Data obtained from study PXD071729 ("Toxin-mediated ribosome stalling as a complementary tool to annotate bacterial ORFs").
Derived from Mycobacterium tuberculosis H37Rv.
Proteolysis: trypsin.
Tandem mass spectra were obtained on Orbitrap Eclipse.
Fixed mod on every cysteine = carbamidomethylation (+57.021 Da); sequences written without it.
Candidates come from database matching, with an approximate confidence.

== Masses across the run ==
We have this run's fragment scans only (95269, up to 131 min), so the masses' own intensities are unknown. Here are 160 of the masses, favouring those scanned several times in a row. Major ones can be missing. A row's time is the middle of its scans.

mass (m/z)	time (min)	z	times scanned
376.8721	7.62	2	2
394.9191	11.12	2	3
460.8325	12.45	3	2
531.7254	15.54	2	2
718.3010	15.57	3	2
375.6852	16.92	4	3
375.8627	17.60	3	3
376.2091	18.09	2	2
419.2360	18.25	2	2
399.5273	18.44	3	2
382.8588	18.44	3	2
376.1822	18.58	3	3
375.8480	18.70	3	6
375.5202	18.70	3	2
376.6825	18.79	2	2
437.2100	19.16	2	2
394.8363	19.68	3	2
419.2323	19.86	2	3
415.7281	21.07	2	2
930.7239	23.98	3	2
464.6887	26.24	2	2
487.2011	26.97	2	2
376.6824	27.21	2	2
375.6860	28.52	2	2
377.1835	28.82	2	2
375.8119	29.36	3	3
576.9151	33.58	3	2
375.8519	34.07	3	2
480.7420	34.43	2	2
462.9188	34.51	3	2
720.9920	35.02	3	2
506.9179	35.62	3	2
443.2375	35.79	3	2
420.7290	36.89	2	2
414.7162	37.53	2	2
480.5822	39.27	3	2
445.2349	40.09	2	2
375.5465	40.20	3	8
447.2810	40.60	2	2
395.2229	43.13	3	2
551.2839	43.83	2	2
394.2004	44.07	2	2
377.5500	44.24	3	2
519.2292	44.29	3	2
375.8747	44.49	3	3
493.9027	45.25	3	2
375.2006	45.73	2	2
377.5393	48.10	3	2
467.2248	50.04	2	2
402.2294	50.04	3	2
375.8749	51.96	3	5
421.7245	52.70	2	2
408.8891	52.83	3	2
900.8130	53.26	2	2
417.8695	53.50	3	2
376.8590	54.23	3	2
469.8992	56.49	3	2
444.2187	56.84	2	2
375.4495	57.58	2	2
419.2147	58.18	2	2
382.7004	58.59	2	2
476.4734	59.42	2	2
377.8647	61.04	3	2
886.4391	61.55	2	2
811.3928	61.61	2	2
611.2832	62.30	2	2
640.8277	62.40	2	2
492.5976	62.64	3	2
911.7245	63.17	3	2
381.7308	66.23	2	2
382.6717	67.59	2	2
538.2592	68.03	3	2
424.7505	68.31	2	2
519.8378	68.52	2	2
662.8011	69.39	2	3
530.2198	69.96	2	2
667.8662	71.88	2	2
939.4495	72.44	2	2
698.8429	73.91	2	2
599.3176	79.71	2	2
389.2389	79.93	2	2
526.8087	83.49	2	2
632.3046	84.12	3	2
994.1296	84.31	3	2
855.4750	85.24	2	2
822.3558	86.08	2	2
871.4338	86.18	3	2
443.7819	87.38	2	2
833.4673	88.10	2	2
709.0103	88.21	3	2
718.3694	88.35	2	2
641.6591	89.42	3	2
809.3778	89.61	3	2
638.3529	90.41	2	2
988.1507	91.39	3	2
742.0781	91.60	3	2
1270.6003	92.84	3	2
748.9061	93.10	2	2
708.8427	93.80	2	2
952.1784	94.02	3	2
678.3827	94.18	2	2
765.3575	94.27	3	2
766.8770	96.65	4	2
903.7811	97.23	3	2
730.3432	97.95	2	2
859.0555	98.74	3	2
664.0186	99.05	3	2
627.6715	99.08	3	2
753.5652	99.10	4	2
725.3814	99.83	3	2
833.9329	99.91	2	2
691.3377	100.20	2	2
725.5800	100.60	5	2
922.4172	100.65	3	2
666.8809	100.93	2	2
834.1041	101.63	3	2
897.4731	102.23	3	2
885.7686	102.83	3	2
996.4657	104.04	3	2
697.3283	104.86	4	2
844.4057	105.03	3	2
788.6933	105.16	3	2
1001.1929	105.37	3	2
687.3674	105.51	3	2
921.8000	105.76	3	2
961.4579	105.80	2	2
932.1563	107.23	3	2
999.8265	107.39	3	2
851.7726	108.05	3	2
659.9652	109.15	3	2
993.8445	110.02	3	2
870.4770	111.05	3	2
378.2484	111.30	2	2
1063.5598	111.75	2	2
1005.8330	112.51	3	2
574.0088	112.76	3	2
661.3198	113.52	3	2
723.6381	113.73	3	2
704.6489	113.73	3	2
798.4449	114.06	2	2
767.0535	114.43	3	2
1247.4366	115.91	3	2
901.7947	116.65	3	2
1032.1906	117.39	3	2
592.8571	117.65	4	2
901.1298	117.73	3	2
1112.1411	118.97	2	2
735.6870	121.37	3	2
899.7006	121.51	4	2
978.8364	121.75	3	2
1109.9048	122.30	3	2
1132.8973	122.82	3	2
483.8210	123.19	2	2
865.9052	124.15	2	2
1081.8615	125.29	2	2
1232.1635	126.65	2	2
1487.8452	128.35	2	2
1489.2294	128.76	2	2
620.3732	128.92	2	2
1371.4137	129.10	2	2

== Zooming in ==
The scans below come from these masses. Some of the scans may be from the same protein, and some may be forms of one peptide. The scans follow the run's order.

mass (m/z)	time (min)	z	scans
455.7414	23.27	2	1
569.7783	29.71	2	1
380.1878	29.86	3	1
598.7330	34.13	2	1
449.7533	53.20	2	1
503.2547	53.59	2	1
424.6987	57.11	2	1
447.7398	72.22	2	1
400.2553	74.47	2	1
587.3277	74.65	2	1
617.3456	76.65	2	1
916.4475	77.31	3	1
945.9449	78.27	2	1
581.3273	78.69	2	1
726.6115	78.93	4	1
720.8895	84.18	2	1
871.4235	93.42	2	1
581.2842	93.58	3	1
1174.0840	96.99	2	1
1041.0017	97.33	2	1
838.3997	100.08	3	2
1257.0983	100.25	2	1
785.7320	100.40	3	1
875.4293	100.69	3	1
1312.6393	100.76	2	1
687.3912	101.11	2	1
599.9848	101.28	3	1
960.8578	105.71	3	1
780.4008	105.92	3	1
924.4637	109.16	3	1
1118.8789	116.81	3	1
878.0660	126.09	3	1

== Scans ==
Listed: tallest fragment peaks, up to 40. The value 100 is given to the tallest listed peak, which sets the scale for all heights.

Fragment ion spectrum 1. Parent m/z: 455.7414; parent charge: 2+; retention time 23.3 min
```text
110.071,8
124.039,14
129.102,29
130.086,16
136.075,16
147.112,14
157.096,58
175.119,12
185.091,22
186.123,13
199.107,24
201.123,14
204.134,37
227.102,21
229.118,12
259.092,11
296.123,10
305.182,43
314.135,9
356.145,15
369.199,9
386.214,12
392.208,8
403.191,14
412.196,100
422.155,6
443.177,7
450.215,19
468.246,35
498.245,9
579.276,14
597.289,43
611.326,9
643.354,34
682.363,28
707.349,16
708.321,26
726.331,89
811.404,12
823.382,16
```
Annotation:
| m/z | ion |
|---|---|
| 110.071 | imm(H) |
| 175.119 | y1 |
| 201.123 | a2 |
| 229.118 | b2 |
| 369.199 | y3 |
| 498.245 | y4 |
| 611.326 | y5 |
| 682.363 | y6 |
| 811.404 | y7 |
Sequence: VEALEHGR (0.90)
Probable co-eluting peptide: SPEEYTGK (2+), giving y1 147.112, b2 185.091, y2 204.134, y3 305.182, b3 314.135, b4 443.177, y4 468.246, y5 597.289, y6 726.331, y7 823.382

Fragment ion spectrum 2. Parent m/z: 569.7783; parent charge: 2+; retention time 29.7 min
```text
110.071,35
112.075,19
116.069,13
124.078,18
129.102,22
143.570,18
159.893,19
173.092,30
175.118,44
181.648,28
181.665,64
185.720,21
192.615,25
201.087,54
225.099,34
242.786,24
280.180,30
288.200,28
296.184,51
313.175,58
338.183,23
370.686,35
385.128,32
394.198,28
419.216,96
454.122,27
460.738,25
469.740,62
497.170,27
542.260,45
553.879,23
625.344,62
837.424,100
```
Annotation:
| m/z | ion |
|---|---|
| 110.071 | imm(H) |
| 173.092 | a2 |
| 175.118 | y1 |
| 201.087 | b2 |
| 288.200 | y2 |
| 313.175 | y5++ |
| 370.686 | y6++ |
| 419.216 | y7++ |
| 460.738 | y8-H2O++ |
| 469.740 | y8++ |
| 625.344 | y5 |
| 837.424 | y7 |
Sequence: AETPDHAELR (0.99)

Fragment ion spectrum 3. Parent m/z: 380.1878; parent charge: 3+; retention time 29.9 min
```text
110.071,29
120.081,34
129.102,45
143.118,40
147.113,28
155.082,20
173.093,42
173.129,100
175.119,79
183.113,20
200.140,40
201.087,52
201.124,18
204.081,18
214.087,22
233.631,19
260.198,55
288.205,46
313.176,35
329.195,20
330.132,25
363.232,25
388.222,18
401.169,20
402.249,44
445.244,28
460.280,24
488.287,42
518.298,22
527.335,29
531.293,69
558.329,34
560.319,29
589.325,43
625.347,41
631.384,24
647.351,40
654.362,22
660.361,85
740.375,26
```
The same neutral mass as scan 2, in a different charge state and at about the same time. Recurring here: that scan's b2, y1, y2, y5 and y5++.
Annotation:
| m/z | ion |
|---|---|
| 110.071 | imm(H) |
| 173.093 | a2 |
| 175.119 | y1 |
| 201.087 | b2 |
| 288.205 | y2 |
| 313.176 | y5++ |
| 488.287 | y4 |
| 625.347 | y5 |
| 740.375 | y6 |
Sequence: AETPDHAELR (0.99)

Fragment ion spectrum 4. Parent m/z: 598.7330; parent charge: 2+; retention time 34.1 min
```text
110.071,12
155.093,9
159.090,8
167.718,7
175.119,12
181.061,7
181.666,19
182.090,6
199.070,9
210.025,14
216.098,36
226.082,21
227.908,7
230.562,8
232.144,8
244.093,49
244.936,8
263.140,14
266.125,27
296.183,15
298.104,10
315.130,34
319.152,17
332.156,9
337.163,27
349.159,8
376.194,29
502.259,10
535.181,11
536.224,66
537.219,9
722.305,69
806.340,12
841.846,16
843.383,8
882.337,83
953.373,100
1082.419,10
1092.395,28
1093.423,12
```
Annotation:
| m/z | ion |
|---|---|
| 159.090 | imm(W) |
| 175.119 | y1 |
| 216.098 | a2 |
| 226.082 | b2-H2O |
| 232.144 | y2 |
| 244.093 | b2 |
| 298.104 | b3-NH3 |
| 315.130 | b3 |
| 376.194 | y4 |
| 536.224 | y5 |
| 722.305 | y6 |
| 882.337 | y7 |
| 953.373 | y8 |
| 1082.419 | y9 |
Sequence: NEACWCGSGR (0.99)

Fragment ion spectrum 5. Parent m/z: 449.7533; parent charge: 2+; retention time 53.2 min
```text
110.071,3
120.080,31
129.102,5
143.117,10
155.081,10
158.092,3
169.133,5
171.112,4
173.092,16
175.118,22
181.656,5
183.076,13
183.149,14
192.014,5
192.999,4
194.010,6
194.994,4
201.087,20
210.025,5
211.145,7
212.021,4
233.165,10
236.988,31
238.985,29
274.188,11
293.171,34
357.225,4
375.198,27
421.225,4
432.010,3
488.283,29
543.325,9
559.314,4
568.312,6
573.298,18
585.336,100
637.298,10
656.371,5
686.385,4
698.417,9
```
Annotation:
| m/z | ion |
|---|---|
| 158.092 | y1-NH3 |
| 173.092 | a2 |
| 175.118 | y1 |
| 183.076 | b2-H2O |
| 183.149 | internal-LP-CO |
| 201.087 | b2 |
| 211.145 | internal-LP |
| 293.171 | y5++ |
| 375.198 | y3 |
| 488.283 | y4 |
| 568.312 | y5-NH3 |
| 585.336 | y5 |
| 698.417 | y6 |
Sequence: EALPLAER (0.99)

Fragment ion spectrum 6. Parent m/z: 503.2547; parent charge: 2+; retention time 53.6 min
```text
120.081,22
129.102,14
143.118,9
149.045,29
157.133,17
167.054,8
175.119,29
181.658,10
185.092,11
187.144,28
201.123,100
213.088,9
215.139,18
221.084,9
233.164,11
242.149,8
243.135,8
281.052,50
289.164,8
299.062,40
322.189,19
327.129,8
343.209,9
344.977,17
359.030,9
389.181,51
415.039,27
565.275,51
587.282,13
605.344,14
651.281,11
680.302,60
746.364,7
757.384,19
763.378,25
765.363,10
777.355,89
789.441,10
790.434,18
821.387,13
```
Annotation: none
Sequence: no confident match

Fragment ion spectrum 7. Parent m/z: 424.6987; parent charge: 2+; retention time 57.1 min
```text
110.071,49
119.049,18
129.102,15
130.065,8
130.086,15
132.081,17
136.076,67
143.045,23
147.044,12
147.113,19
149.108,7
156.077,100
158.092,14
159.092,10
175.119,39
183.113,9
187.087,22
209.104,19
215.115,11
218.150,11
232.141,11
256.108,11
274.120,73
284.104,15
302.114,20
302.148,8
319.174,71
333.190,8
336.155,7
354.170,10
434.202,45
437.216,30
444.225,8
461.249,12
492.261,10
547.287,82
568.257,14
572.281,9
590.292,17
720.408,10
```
Annotation:
| m/z | ion |
|---|---|
| 158.092 | y1-NH3 |
| 159.092 | imm(W) |
| 175.119 | y1 |
| 215.115 | y2-NH3 |
| 232.141 | y2 |
| 274.120 | a2 |
| 284.104 | b2-H2O |
| 302.114 | b2 |
| 302.148 | y3-NH3 |
| 319.174 | y3 |
| 434.202 | y4 |
| 547.287 | y5 |
Sequence: DWLDSGR (0.99)

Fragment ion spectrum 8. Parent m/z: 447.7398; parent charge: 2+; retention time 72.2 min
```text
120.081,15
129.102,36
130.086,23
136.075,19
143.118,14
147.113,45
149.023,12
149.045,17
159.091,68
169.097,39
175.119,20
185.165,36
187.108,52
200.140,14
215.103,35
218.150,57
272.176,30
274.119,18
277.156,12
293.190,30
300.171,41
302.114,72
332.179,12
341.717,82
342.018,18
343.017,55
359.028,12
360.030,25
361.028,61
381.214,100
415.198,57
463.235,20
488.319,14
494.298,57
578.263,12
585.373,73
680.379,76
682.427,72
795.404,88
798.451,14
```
Annotation:
| m/z | ion |
|---|---|
| 129.102 | y1-H2O |
| 130.086 | y1-NH3 |
| 136.075 | imm(Y) |
| 147.113 | y1 |
| 159.091 | imm(W) |
| 187.108 | a2 |
| 200.140 | y2-H2O |
| 215.103 | b2 |
| 218.150 | y2 |
| 272.176 | internal-WL-CO |
| 274.119 | internal-DW-CO |
| 277.156 | internal-LY |
| 300.171 | internal-WL |
| 302.114 | internal-DW |
| 332.179 | y5-NH3++ |
| 381.214 | y3 |
| 415.198 | internal-DWL |
| 463.235 | internal-WLY |
| 494.298 | y4 |
| 578.263 | internal-DWLY |
| 680.379 | y5 |
| 795.404 | y6 |
Sequence: VDWLYAK (0.99)

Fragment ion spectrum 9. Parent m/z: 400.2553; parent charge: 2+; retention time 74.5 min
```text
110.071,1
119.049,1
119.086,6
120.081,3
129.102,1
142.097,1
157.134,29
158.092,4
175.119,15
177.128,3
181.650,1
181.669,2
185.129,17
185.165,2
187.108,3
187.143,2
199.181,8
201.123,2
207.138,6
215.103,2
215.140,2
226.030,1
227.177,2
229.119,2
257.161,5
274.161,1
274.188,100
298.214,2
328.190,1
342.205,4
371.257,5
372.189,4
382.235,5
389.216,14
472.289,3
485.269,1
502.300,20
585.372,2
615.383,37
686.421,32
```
Annotation:
| m/z | ion |
|---|---|
| 157.134 | a2 |
| 158.092 | y1-NH3 |
| 175.119 | y1 |
| 185.129 | b2 |
| 187.108 | internal-DV-CO |
| 199.181 | internal-LI-CO |
| 201.123 | internal-ID-CO |
| 215.103 | internal-DV |
| 227.177 | internal-LI |
| 229.119 | internal-ID |
| 257.161 | y2-NH3 |
| 274.188 | y2 |
| 298.214 | b3 |
| 342.205 | internal-LID |
| 372.189 | y3-NH3 |
| 389.216 | y3 |
| 485.269 | y4-NH3 |
| 502.300 | y4 |
| 615.383 | y5 |
| 686.421 | y6 |
Sequence: LALIDVR (0.99)

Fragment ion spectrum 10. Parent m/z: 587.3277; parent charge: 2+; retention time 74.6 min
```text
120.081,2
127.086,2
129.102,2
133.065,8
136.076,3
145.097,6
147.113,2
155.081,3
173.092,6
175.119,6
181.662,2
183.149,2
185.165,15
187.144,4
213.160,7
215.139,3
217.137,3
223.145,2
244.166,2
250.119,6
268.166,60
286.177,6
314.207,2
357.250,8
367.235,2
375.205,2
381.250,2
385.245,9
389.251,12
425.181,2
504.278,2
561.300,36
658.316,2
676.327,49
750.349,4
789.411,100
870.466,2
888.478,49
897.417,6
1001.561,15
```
Annotation:
| m/z | ion |
|---|---|
| 145.097 | a2 |
| 155.081 | b2-H2O |
| 173.092 | b2 |
| 175.119 | y1 |
| 185.165 | internal-LV-CO |
| 187.144 | internal-TL-CO |
| 213.160 | internal-LV |
| 215.139 | internal-TL |
| 268.166 | b3-H2O |
| 286.177 | b3 |
| 314.207 | internal-TLV |
| 357.250 | a4 |
| 367.235 | b4-H2O |
| 385.245 | b4 |
| 389.251 | y3 |
| 504.278 | y4 |
| 561.300 | y5 |
| 658.316 | y6-H2O |
| 676.327 | y6 |
| 789.411 | y7 |
| 870.466 | y8-H2O |
| 888.478 | y8 |
| 1001.561 | y9 |
Sequence: ATLVLDGDTLR (0.99)

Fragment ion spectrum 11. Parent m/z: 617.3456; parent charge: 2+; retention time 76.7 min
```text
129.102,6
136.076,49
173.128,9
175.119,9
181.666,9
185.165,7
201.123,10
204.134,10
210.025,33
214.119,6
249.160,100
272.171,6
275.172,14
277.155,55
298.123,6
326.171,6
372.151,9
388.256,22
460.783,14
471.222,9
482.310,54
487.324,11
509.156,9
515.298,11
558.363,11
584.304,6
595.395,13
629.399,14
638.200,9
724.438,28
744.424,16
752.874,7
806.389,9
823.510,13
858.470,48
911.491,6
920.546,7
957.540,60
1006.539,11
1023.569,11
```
Annotation:
| m/z | ion |
|---|---|
| 129.102 | y1-H2O |
| 136.076 | imm(Y) |
| 204.134 | y2 |
| 214.119 | internal-VN |
| 249.160 | a2 |
| 275.172 | y3 |
| 277.155 | b2 |
| 372.151 | internal-NDAA |
| 388.256 | y4 |
| 487.324 | y5 |
| 558.363 | y6 |
| 629.399 | y7 |
| 744.424 | y8 |
| 858.470 | y9 |
| 957.540 | y10 |
Sequence: YLVNDAAVLAGK (0.99)

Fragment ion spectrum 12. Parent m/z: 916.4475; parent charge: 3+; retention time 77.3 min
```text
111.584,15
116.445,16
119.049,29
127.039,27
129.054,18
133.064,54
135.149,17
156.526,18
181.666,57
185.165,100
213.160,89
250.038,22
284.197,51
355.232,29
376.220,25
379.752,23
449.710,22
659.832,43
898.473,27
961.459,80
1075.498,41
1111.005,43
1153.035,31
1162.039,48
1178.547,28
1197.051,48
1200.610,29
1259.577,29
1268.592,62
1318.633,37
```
Annotation:
| m/z | ion |
|---|---|
| 185.165 | a2 |
| 213.160 | b2 |
| 284.197 | b3 |
| 355.232 | b4 |
| 376.220 | y4 |
| 961.459 | y18++ |
| 1075.498 | y20++ |
| 1111.005 | y21++ |
| 1153.035 | y22-NH3++ |
| 1178.547 | y11 |
| 1197.051 | y23++ |
| 1259.577 | y25-NH3++ |
Sequence: IVAAATANNPAFGAHYDLQTDETGATK (0.90)

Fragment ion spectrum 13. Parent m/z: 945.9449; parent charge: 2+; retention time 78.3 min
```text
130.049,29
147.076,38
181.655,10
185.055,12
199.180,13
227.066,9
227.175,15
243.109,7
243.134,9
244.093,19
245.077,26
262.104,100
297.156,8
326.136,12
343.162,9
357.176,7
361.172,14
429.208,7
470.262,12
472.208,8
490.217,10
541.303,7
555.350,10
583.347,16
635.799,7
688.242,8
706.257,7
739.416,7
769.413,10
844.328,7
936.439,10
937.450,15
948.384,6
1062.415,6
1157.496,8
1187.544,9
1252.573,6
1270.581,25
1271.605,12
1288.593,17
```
Annotation:
| m/z | ion |
|---|---|
| 130.049 | y1-NH3 |
| 147.076 | y1 |
| 199.180 | a2 |
| 227.175 | b2 |
| 243.134 | internal-IE |
| 244.093 | y2-H2O |
| 245.077 | y2-NH3 |
| 262.104 | y2 |
| 343.162 | y3-H2O |
| 357.176 | internal-AEGV |
| 361.172 | y3 |
| 472.208 | y4-H2O |
| 490.217 | y4 |
| 555.350 | a6 |
| 583.347 | b6 |
| 769.413 | b8 |
| 1187.544 | b12 |
| 1270.581 | b13-H2O |
| 1288.593 | b13 |
Sequence: LIAEGVADSTDDTIEVDQ (0.99)

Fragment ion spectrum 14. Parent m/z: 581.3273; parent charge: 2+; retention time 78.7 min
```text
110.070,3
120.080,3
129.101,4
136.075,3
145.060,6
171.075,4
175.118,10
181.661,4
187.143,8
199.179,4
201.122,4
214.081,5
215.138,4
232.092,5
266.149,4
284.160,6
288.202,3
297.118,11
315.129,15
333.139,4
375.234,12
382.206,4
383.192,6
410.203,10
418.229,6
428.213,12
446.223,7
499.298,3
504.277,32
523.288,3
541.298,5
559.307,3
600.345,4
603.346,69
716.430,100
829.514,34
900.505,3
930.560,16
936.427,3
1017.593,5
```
Annotation:
| m/z | ion |
|---|---|
| 145.060 | b2 |
| 175.118 | y1 |
| 187.143 | internal-TL-CO |
| 201.122 | internal-SL |
| 214.081 | b3-H2O |
| 215.138 | internal-TL |
| 232.092 | b3 |
| 288.202 | y2 |
| 315.129 | b4-H2O |
| 333.139 | b4 |
| 375.234 | y3 |
| 418.229 | a5 |
| 428.213 | b5-H2O |
| 446.223 | b5 |
| 504.277 | y4 |
| 541.298 | b6-H2O |
| 559.307 | b6 |
| 603.346 | y5 |
| 716.430 | y6 |
| 829.514 | y7 |
| 930.560 | y8 |
| 1017.593 | y9 |
Sequence: SGSTLLVESLR (0.99)

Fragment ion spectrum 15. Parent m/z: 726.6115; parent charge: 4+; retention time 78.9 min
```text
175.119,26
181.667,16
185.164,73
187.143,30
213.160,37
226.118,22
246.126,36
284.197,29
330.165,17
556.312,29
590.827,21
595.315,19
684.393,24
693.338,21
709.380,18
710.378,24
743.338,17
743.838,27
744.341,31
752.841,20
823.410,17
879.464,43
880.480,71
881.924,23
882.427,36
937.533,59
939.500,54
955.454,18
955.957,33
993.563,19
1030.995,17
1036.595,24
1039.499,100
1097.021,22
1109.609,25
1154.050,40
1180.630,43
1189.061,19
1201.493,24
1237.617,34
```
Relative to scan 12, this peptide measures about 156.10 Da heavier. The peaks in common include that scan's b2 and b3. Moved by the same mass, divided by the ion's charge: that scan's y18++ to 1039.499 (y19++ here), y21++ to 1189.061 (y22++ here).
Annotation:
| m/z | ion |
|---|---|
| 175.119 | y1 |
| 185.164 | a2 |
| 213.160 | b2 |
| 284.197 | b3 |
| 693.338 | y19+++ |
| 881.924 | y16++ |
| 882.427 | y16++ 13C |
| 955.454 | y17++ |
| 955.957 | y17++ 13C |
| 1030.995 | y19-NH3++ |
| 1039.499 | y19++ |
| 1189.061 | y22++ |
Sequence: IVAAATANNPAFGAHYDLQTDETGATKR (0.90)

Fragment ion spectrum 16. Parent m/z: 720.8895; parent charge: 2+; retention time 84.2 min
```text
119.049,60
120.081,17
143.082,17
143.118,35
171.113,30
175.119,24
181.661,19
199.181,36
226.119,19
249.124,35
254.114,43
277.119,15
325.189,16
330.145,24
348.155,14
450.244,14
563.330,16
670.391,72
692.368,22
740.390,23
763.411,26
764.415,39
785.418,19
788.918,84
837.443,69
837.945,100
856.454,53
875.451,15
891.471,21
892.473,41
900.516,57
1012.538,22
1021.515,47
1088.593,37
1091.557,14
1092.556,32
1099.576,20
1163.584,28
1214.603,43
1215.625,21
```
Annotation:
| m/z | ion |
|---|---|
| 175.119 | y1 |
| 199.181 | a2 |
| 670.391 | y6 |
| 785.418 | y7 |
| 856.454 | y8 |
| 1012.538 | y10 |
| 1099.576 | y11 |
| 1214.603 | y12 |
Sequence: LLDSGVADPDAVLR (0.99)
Probable co-eluting peptide: EFAAEQAELFAGR (2+), giving b2 277.119, b3 348.155, y4 450.244, y5 563.330, y7 763.411, y8 891.471, y10 1091.557

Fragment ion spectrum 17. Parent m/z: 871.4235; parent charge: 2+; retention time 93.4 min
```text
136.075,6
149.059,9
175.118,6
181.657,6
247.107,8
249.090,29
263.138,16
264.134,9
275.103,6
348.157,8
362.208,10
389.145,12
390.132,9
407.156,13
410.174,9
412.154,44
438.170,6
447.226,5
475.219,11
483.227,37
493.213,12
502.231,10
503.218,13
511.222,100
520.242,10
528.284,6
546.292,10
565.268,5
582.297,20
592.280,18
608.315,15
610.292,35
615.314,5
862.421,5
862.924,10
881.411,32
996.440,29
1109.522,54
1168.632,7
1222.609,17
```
Annotation:
| m/z | ion |
|---|---|
| 136.075 | imm(Y) |
| 175.118 | y1 |
| 264.134 | a2 |
| 275.103 | b2-NH3 |
| 389.145 | b3-H2O |
| 390.132 | b3-NH3 |
| 407.156 | b3 |
| 502.231 | b4-H2O |
| 503.218 | b4-NH3 |
| 520.242 | b4 |
| 608.315 | y5 |
| 615.314 | b5-H2O |
| 862.421 | parent-H2O++ |
| 862.924 | parent-H2O++ 13C |
| 881.411 | y8 |
| 996.440 | y9 |
| 1109.522 | y10 |
| 1222.609 | y11 |
Sequence: QYDLILDGTDNFATR (0.99)

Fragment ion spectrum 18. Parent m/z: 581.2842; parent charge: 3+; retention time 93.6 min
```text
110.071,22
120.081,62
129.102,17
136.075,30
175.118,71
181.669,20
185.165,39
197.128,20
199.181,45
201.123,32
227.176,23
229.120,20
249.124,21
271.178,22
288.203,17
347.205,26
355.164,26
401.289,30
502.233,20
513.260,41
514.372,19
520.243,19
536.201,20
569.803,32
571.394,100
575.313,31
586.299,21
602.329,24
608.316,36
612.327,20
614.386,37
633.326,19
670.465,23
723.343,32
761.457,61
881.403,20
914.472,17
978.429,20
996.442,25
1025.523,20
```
Same neutral mass as scan 17, at another charge and at about the same time. Shared peaks include scan 17's b4, y1, y5 and y9.
Annotation:
| m/z | ion |
|---|---|
| 120.081 | imm(F) |
| 136.075 | imm(Y) |
| 175.118 | y1 |
| 347.205 | y3 |
| 502.233 | b4-H2O |
| 520.243 | b4 |
| 608.316 | y5 |
| 633.326 | b5 |
| 723.343 | y6 |
| 978.429 | y9-H2O |
| 996.442 | y9 |
Sequence: QYDLILDGTDNFATR (0.99)

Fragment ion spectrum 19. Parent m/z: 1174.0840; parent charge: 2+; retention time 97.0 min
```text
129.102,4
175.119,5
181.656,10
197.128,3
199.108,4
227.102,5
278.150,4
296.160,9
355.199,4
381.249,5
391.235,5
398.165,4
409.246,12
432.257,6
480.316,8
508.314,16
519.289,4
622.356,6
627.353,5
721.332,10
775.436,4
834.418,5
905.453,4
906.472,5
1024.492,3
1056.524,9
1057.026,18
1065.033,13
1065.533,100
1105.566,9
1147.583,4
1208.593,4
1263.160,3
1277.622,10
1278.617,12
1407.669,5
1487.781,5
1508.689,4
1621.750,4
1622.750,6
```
Annotation:
| m/z | ion |
|---|---|
| 175.119 | y1 |
| 278.150 | internal-PPT-H2O |
| 296.160 | internal-PPT |
| 409.246 | internal-PPTL |
| 432.257 | y4 |
| 508.314 | internal-PPTLV |
| 622.356 | internal-PPTLVN |
| 627.353 | b6 |
| 721.332 | y6 |
| 834.418 | y7 |
| 905.453 | y8 |
| 1056.524 | y20-NH3++ |
| 1057.026 | y20-NH3++ 13C |
| 1065.033 | y20++ |
| 1105.566 | y10 |
| 1277.622 | y12 |
| 1278.617 | y12 13C |
| 1621.750 | y15 |
| 1622.750 | y15 13C |
Sequence: FAPPTLVNTEGDSLAICEASVR (0.90)

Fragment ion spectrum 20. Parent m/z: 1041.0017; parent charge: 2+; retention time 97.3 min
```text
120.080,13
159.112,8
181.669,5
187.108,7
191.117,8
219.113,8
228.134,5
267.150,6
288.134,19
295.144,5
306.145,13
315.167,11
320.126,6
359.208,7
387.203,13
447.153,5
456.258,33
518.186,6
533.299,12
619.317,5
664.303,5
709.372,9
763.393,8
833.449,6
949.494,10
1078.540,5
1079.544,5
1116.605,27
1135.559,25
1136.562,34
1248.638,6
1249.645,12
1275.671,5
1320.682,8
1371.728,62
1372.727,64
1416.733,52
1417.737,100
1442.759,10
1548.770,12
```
Annotation:
| m/z | ion |
|---|---|
| 120.080 | imm(F) |
| 320.126 | internal-GDF |
| 359.208 | y3 |
| 456.258 | y4 |
| 619.317 | y5 |
| 833.449 | y7 |
| 1116.605 | y10 |
| 1371.728 | y13 |
| 1372.727 | y13 13C |
| 1442.759 | y14 |
Sequence: GDGDFFAPSAPSVTLYPPSR (0.90)
Probable co-eluting peptide: AFSVQMPALGESVTEGTVTR (2+), giving b2 219.113, b3 306.145, y7 763.393, y9 949.494, y10 1078.540, y11 1135.559, y12 1248.638, y14 1416.733

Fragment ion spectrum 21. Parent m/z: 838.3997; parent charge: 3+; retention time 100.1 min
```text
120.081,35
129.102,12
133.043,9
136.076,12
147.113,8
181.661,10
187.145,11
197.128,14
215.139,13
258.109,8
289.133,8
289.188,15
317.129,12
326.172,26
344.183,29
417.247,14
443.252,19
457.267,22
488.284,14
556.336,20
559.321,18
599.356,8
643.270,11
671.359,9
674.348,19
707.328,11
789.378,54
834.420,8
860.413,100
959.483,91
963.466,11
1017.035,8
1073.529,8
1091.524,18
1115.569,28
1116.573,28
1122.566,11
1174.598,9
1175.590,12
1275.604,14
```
Annotation:
| m/z | ion |
|---|---|
| 120.081 | imm(F) |
| 129.102 | y1-H2O |
| 133.043 | imm(C(cam)) |
| 136.076 | imm(Y) |
| 147.113 | y1 |
| 187.145 | a2 |
| 197.128 | b2-H2O |
| 215.139 | b2 |
| 258.109 | internal-EQ |
| 289.188 | y3 |
| 317.129 | internal-CGV |
| 326.172 | b3-H2O |
| 344.183 | b3 |
| 417.247 | y4 |
| 443.252 | internal-TELV |
| 457.267 | b4 |
| 488.284 | y5 |
| 556.336 | b5 |
| 559.321 | y6 |
| 671.359 | b6 |
| 674.348 | y7 |
| 789.378 | y8 |
| 834.420 | b7 |
| 860.413 | y9 |
| 959.483 | y10 |
| 963.466 | b8 |
| 1091.524 | b9 |
| 1115.569 | y12 |
| 1116.573 | y12 13C |
| 1275.604 | y13 |
Sequence: ITELVDYEQFCGVVADDAAQAAK (0.99)

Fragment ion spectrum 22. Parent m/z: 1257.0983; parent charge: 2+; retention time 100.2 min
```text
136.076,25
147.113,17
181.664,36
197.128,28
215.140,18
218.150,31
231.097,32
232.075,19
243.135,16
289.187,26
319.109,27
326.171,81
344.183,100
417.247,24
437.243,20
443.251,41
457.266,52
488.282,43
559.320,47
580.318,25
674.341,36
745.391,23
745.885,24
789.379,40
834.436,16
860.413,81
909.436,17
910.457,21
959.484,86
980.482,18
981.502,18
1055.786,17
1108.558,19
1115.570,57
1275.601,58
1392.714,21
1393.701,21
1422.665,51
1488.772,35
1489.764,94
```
Same neutral mass as scan 21, in a different charge state and at about the same time. The peaks in common include that scan's y5, y6, y7, y8, y9, y10, y12 and y13.
Annotation:
| m/z | ion |
|---|---|
| 136.076 | imm(Y) |
| 147.113 | y1 |
| 197.128 | b2-H2O |
| 215.140 | b2 |
| 218.150 | y2 |
| 231.097 | internal-TE |
| 243.135 | internal-EL |
| 289.187 | y3 |
| 326.171 | b3-H2O |
| 344.183 | b3 |
| 417.247 | y4 |
| 443.251 | internal-TELV |
| 457.266 | b4 |
| 488.282 | y5 |
| 559.320 | y6 |
| 674.341 | y7 |
| 789.379 | y8 |
| 834.436 | b7 |
| 860.413 | y9 |
| 959.484 | y10 |
| 1115.570 | y12 |
| 1275.601 | y13 |
| 1422.665 | y14 |
Sequence: ITELVDYEQFCGVVADDAAQAAK (0.99)

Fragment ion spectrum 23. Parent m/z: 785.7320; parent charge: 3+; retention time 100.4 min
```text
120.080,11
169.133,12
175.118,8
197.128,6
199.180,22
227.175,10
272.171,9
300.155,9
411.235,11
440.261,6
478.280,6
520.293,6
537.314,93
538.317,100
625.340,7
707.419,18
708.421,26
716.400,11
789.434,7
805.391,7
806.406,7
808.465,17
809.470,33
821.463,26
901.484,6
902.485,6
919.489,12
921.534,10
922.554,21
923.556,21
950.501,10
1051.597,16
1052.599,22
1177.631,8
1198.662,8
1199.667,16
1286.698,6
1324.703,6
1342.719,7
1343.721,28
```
Annotation:
| m/z | ion |
|---|---|
| 120.080 | imm(F) |
| 169.133 | a2 |
| 175.118 | y1 |
| 197.128 | b2 |
| 411.235 | y7++ |
| 625.340 | y5 |
| 821.463 | y7 |
| 950.501 | y8 |
| 1177.631 | y11 |
| 1324.703 | y12 |
Sequence: PVPAGDTM(+15.99)VFFGGIEPVALHER (0.90)

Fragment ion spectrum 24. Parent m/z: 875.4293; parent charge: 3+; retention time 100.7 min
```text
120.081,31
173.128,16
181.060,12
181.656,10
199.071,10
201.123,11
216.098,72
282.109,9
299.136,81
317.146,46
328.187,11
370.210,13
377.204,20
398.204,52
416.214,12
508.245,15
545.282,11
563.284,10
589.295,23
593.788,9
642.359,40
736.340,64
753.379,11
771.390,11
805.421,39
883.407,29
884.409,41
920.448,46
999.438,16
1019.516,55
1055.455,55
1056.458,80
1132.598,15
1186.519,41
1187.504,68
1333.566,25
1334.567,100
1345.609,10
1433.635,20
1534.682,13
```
Annotation:
| m/z | ion |
|---|---|
| 120.081 | imm(F) |
| 328.187 | internal-IVD |
| 642.359 | y6 |
| 753.379 | b8-H2O |
| 771.390 | b8 |
| 805.421 | y7 |
| 920.448 | y8 |
| 1019.516 | y9 |
| 1132.598 | y10 |
| 1345.609 | b14 |
Sequence: SPVADTTVTVDSDGFIVDYPGLAER (0.90)
Probable co-eluting peptide: SQTVFMGDFPMMTEK (2+), giving b2 216.098, b3 317.146, y3 377.204, b4 416.214, y4 508.245, b5 563.284, y6 736.340, y7 883.407, y9 1055.455, y11 1333.566

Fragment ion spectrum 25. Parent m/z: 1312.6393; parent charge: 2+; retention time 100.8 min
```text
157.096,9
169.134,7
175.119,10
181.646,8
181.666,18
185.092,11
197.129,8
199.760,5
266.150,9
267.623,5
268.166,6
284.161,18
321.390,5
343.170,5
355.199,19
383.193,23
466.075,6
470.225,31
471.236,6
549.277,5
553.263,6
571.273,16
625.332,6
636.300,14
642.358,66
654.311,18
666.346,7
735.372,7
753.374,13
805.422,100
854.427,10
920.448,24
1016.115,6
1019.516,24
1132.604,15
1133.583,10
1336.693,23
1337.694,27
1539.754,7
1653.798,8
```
The same neutral mass as scan 24, in a different charge state and at about the same time. Recurring here: that scan's y6, y7, y8, y9 and y10.
Annotation:
| m/z | ion |
|---|---|
| 157.096 | a2 |
| 169.134 | internal-PV-CO |
| 175.119 | y1 |
| 185.092 | b2 |
| 197.129 | internal-PV |
| 266.150 | b3-H2O |
| 268.166 | internal-PVA |
| 284.161 | b3 |
| 355.199 | b4 |
| 383.193 | internal-PVAD |
| 470.225 | b5 |
| 553.263 | b6-H2O |
| 571.273 | b6 |
| 625.332 | y6-NH3 |
| 642.358 | y6 |
| 654.311 | b7-H2O |
| 753.374 | b8-H2O |
| 805.422 | y7 |
| 854.427 | b9-H2O |
| 920.448 | y8 |
| 1019.516 | y9 |
| 1132.604 | y10 |
| 1336.693 | y12 |
| 1337.694 | y12 13C |
Sequence: SPVADTTVTVDSDGFIVDYPGLAER (0.99)

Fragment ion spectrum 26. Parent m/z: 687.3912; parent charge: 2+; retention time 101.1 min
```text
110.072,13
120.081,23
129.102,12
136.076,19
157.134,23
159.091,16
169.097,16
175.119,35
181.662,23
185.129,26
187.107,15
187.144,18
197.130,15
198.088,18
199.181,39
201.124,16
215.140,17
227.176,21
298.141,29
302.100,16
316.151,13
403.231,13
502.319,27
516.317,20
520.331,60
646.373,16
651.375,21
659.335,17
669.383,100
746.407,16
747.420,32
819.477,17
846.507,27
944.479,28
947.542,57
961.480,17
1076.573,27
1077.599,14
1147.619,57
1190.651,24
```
Annotation:
| m/z | ion |
|---|---|
| 159.091 | imm(W) |
| 175.119 | y1 |
| 199.181 | a2 |
| 227.176 | b2 |
| 403.231 | y3 |
| 516.317 | y4 |
| 819.477 | y6 |
| 947.542 | y7 |
| 1076.573 | y8 |
| 1147.619 | y9 |
Sequence: LLAEQW(+3.99)LLVER (0.90)

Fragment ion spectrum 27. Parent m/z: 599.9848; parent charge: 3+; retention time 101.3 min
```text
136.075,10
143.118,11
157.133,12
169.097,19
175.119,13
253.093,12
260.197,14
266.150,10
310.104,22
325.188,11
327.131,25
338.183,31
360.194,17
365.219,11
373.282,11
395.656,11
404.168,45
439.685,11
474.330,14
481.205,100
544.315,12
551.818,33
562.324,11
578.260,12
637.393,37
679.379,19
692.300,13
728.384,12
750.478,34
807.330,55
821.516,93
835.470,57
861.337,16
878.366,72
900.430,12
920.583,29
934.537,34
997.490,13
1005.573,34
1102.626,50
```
Annotation:
| m/z | ion |
|---|---|
| 136.075 | imm(Y) |
| 253.093 | b2 |
| 260.197 | y2 |
| 327.131 | internal-DPN |
| 338.183 | a3 |
| 373.282 | y3 |
| 395.656 | b7-NH3++ |
| 404.168 | b7++ |
| 439.685 | b8++ |
| 474.330 | y4 |
| 481.205 | b4 |
| 578.260 | b5 |
| 637.393 | y5 |
| 692.300 | b6 |
| 750.478 | y6 |
| 807.330 | b7 |
| 821.516 | y7 |
| 861.337 | b8-NH3 |
| 878.366 | b8 |
| 920.583 | y8 |
Sequence: HDLDPNDAVALYTLIK (0.99)

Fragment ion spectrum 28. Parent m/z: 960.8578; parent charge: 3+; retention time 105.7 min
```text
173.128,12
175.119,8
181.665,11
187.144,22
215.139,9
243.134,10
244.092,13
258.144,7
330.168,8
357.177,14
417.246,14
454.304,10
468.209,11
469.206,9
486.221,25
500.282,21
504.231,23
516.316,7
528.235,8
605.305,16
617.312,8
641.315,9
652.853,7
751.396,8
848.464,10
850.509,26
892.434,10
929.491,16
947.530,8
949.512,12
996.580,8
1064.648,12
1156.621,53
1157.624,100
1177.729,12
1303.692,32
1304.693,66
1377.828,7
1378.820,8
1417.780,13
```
Annotation:
| m/z | ion |
|---|---|
| 187.144 | a2 |
| 215.139 | b2 |
| 417.246 | y8-NH3++ |
| 454.304 | y4 |
| 850.509 | y8 |
| 1064.648 | y10 |
| 1177.729 | y11 |
| 1377.828 | y13 |
| 1378.820 | y13 13C |
Sequence: TLSTSADNVWAIGDATVLTLPNGKPLPK picked at isotope +1 (0.60)

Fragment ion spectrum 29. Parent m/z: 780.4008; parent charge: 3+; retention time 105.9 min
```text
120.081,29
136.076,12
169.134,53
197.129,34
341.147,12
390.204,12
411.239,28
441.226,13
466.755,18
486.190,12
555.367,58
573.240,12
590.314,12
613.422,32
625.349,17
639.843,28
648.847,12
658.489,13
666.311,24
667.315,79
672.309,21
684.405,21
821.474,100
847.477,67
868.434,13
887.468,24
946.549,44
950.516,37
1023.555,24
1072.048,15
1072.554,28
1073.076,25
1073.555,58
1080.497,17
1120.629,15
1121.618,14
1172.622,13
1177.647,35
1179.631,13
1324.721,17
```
Compared with scan 23, this peptide measures about 15.99 Da lighter. Shared peaks include scan 23's b2, y5, y7, y7++, y8, y11 and y12.
Annotation:
| m/z | ion |
|---|---|
| 120.081 | imm(F) |
| 169.134 | a2 |
| 197.129 | b2 |
| 341.147 | internal-PAGD |
| 411.239 | y7++ |
| 441.226 | y3 |
| 466.755 | y8-H2O++ |
| 573.240 | internal-PAGDTM |
| 625.349 | y5 |
| 821.474 | y7 |
| 868.434 | b9 |
| 950.516 | y8 |
| 1072.048 | y20++ |
| 1072.554 | y20++ 13C |
| 1120.629 | y10 |
| 1177.647 | y11 |
| 1324.721 | y12 |
Sequence: PVPAGDTMVFFGGIEPVALHER (0.90)

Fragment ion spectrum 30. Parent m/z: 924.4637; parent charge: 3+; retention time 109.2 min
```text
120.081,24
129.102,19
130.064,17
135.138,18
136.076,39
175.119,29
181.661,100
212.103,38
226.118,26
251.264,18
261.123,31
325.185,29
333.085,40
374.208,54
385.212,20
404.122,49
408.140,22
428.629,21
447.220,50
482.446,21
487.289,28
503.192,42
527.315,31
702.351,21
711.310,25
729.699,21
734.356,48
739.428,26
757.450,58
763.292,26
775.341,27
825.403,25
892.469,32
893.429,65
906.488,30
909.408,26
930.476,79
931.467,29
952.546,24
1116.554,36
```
Annotation:
| m/z | ion |
|---|---|
| 129.102 | y1-H2O |
| 136.076 | imm(Y) |
| 325.185 | internal-LPN |
| 333.085 | b3 |
| 374.208 | internal-PYI |
| 404.122 | b4 |
| 447.220 | y4 |
| 487.289 | internal-PYII |
| 503.192 | b5 |
| 734.356 | y7 |
| 930.476 | y9 |
| 1116.554 | y11 |
Sequence: CGDAVPYIILPNLQTGEPVMGVADNK (0.90)

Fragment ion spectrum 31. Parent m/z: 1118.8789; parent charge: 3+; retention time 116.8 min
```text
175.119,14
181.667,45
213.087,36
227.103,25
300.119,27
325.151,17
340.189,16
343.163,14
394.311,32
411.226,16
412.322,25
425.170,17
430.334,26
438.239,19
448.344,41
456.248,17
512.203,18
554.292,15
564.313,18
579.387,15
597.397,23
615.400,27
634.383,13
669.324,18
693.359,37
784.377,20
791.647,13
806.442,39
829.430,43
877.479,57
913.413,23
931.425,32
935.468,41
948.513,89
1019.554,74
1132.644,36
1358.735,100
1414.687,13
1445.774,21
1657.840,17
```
Annotation:
| m/z | ion |
|---|---|
| 175.119 | y1 |
| 213.087 | internal-PD |
| 227.103 | internal-PE |
| 300.119 | internal-PDS |
| 325.151 | b4-H2O |
| 340.189 | internal-PEL |
| 343.163 | b4 |
| 411.226 | internal-PELA |
| 425.170 | internal-PDPD |
| 438.239 | b5-H2O |
| 456.248 | b5 |
| 512.203 | internal-PDPDS |
| 564.313 | y4 |
| 693.359 | y5 |
| 784.377 | b8 |
| 806.442 | y6 |
| 829.430 | y15++ |
| 877.479 | y7 |
| 913.413 | b9-H2O |
| 931.425 | b9 |
| 935.468 | y17++ |
| 948.513 | y8 |
| 1019.554 | y9 |
| 1132.644 | y10 |
| 1358.735 | y12 |
| 1445.774 | y13 |
| 1657.840 | y15 |
Sequence: EAAALAEQM(+15.99)PVTGAGAPDPDSPELAAALEEFIR picked at isotope +1 (0.99)

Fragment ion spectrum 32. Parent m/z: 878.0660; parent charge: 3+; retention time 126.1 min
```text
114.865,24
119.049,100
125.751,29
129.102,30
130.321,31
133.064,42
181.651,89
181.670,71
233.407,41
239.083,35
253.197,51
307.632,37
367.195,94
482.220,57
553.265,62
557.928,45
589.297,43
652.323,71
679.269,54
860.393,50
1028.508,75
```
Annotation: none
Sequence: unidentified

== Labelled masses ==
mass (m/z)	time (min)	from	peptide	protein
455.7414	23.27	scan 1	VEALEHGR	Possible dehydrogenase/reductase (O07255)
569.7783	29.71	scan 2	AETPDHAELR	Probable PhiRv1 phage protein (O06610)
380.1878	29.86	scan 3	AETPDHAELR	Probable PhiRv1 phage protein (O06610)
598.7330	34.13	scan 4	NEACWCGSGR	Uncharacterized protein (I6Y897)
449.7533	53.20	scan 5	EALPLAER	Uncharacterized protein (I6Y897)
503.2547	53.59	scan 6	unknown	-
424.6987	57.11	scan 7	DWLDSGR	moeZ
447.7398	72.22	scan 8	VDWLYAK	Uncharacterized protein (I6Y897)
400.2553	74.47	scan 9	LALIDVR	moeZ
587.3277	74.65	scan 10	ATLVLDGDTLR	Uncharacterized protein (I6Y897)
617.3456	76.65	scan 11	YLVNDAAVLAGK	moeZ
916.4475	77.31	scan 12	IVAAATANNPAFGAHYDLQTDETGATK	Conserved protein (O86358)
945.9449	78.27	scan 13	LIAEGVADSTDDTIEVDQ	Probable PhiRv1 phage protein (O06610)
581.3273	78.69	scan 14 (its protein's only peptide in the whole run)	SGSTLLVESLR	stf0 (rests on one peptide)
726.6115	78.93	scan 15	IVAAATANNPAFGAHYDLQTDETGATKR	Conserved protein (O86358)
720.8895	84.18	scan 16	LLDSGVADPDAVLR	Uncharacterized protein (I6Y897)
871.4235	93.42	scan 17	QYDLILDGTDNFATR	moeZ
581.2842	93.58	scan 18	QYDLILDGTDNFATR	moeZ
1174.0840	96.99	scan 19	FAPPTLVNTEGDSLAICEASVR	Uncharacterized protein (I6Y897)
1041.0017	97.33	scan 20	GDGDFFAPSAPSVTLYPPSR	Possible dehydrogenase/reductase (O07255)
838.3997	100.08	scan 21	ITELVDYEQFCGVVADDAAQAAK	moeZ
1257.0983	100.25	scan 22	ITELVDYEQFCGVVADDAAQAAK	moeZ
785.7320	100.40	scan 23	PVPAGDTM(+15.99)VFFGGIEPVALHER	Uncharacterized protein (I6Y897)
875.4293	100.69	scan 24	SPVADTTVTVDSDGFIVDYPGLAER	Conserved protein (O86358)
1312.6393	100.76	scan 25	SPVADTTVTVDSDGFIVDYPGLAER	Conserved protein (O86358)
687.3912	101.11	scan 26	LLAEQW(+3.99)LLVER	Uncharacterized protein (I6Y897)
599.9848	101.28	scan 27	HDLDPNDAVALYTLIK	Uncharacterized protein (I6Y897)
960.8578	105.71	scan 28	TLSTSADNVWAIGDATVLTLPNGKPLPK picked at isotope +1 (uncertain)	Possible dehydrogenase/reductase (O07255), if the peptide is right
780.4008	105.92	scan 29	PVPAGDTMVFFGGIEPVALHER	Uncharacterized protein (I6Y897)
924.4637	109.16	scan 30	CGDAVPYIILPNLQTGEPVMGVADNK	Probable PhiRv1 phage protein (O06610)
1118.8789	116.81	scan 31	EAAALAEQM(+15.99)PVTGAGAPDPDSPELAAALEEFIR picked at isotope +1	Uncharacterized protein (I6Y897)
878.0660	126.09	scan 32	unknown	-

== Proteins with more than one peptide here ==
- Scans 1 and 20: 2 peptides of Possible dehydrogenase/reductase (Rv0331, O07255). These scans cover residues 141-148 and 350-369 of its 388 residues. Scan 28 may belong here too.
- Scans 2, 3, 13 and 30: 3 peptides of Probable PhiRv1 phage protein (Rv1580c, O06610). These scans cover residues 2-11, 31-56 and 73-90 of its 90 residues.
- Scans 4, 5, 8, 10, 16, 19, 23, 26, 27, 29 and 31: 10 peptides of Uncharacterized protein (Rv0613c, I6Y897). These scans cover residues 30-43, 260-275, 450-459, 469-483, 553-563, 609-630, 654-675, 715-725 and 763-795 of its 855 residues.
- Scans 7, 9, 11, 17, 18, 21 and 22: 5 peptides of Probable adenylyltransferase/sulfurtransferase MoeZ (moeZ, P9WMN7). These scans cover residues 132-158, 263-285, 296-302 and 304-310 of its 392 residues.
- Scans 12, 15, 24 and 25: 3 peptides of Conserved protein (Rv3755c, O86358). These scans cover residues 45-72 and 174-198 of its 199 residues.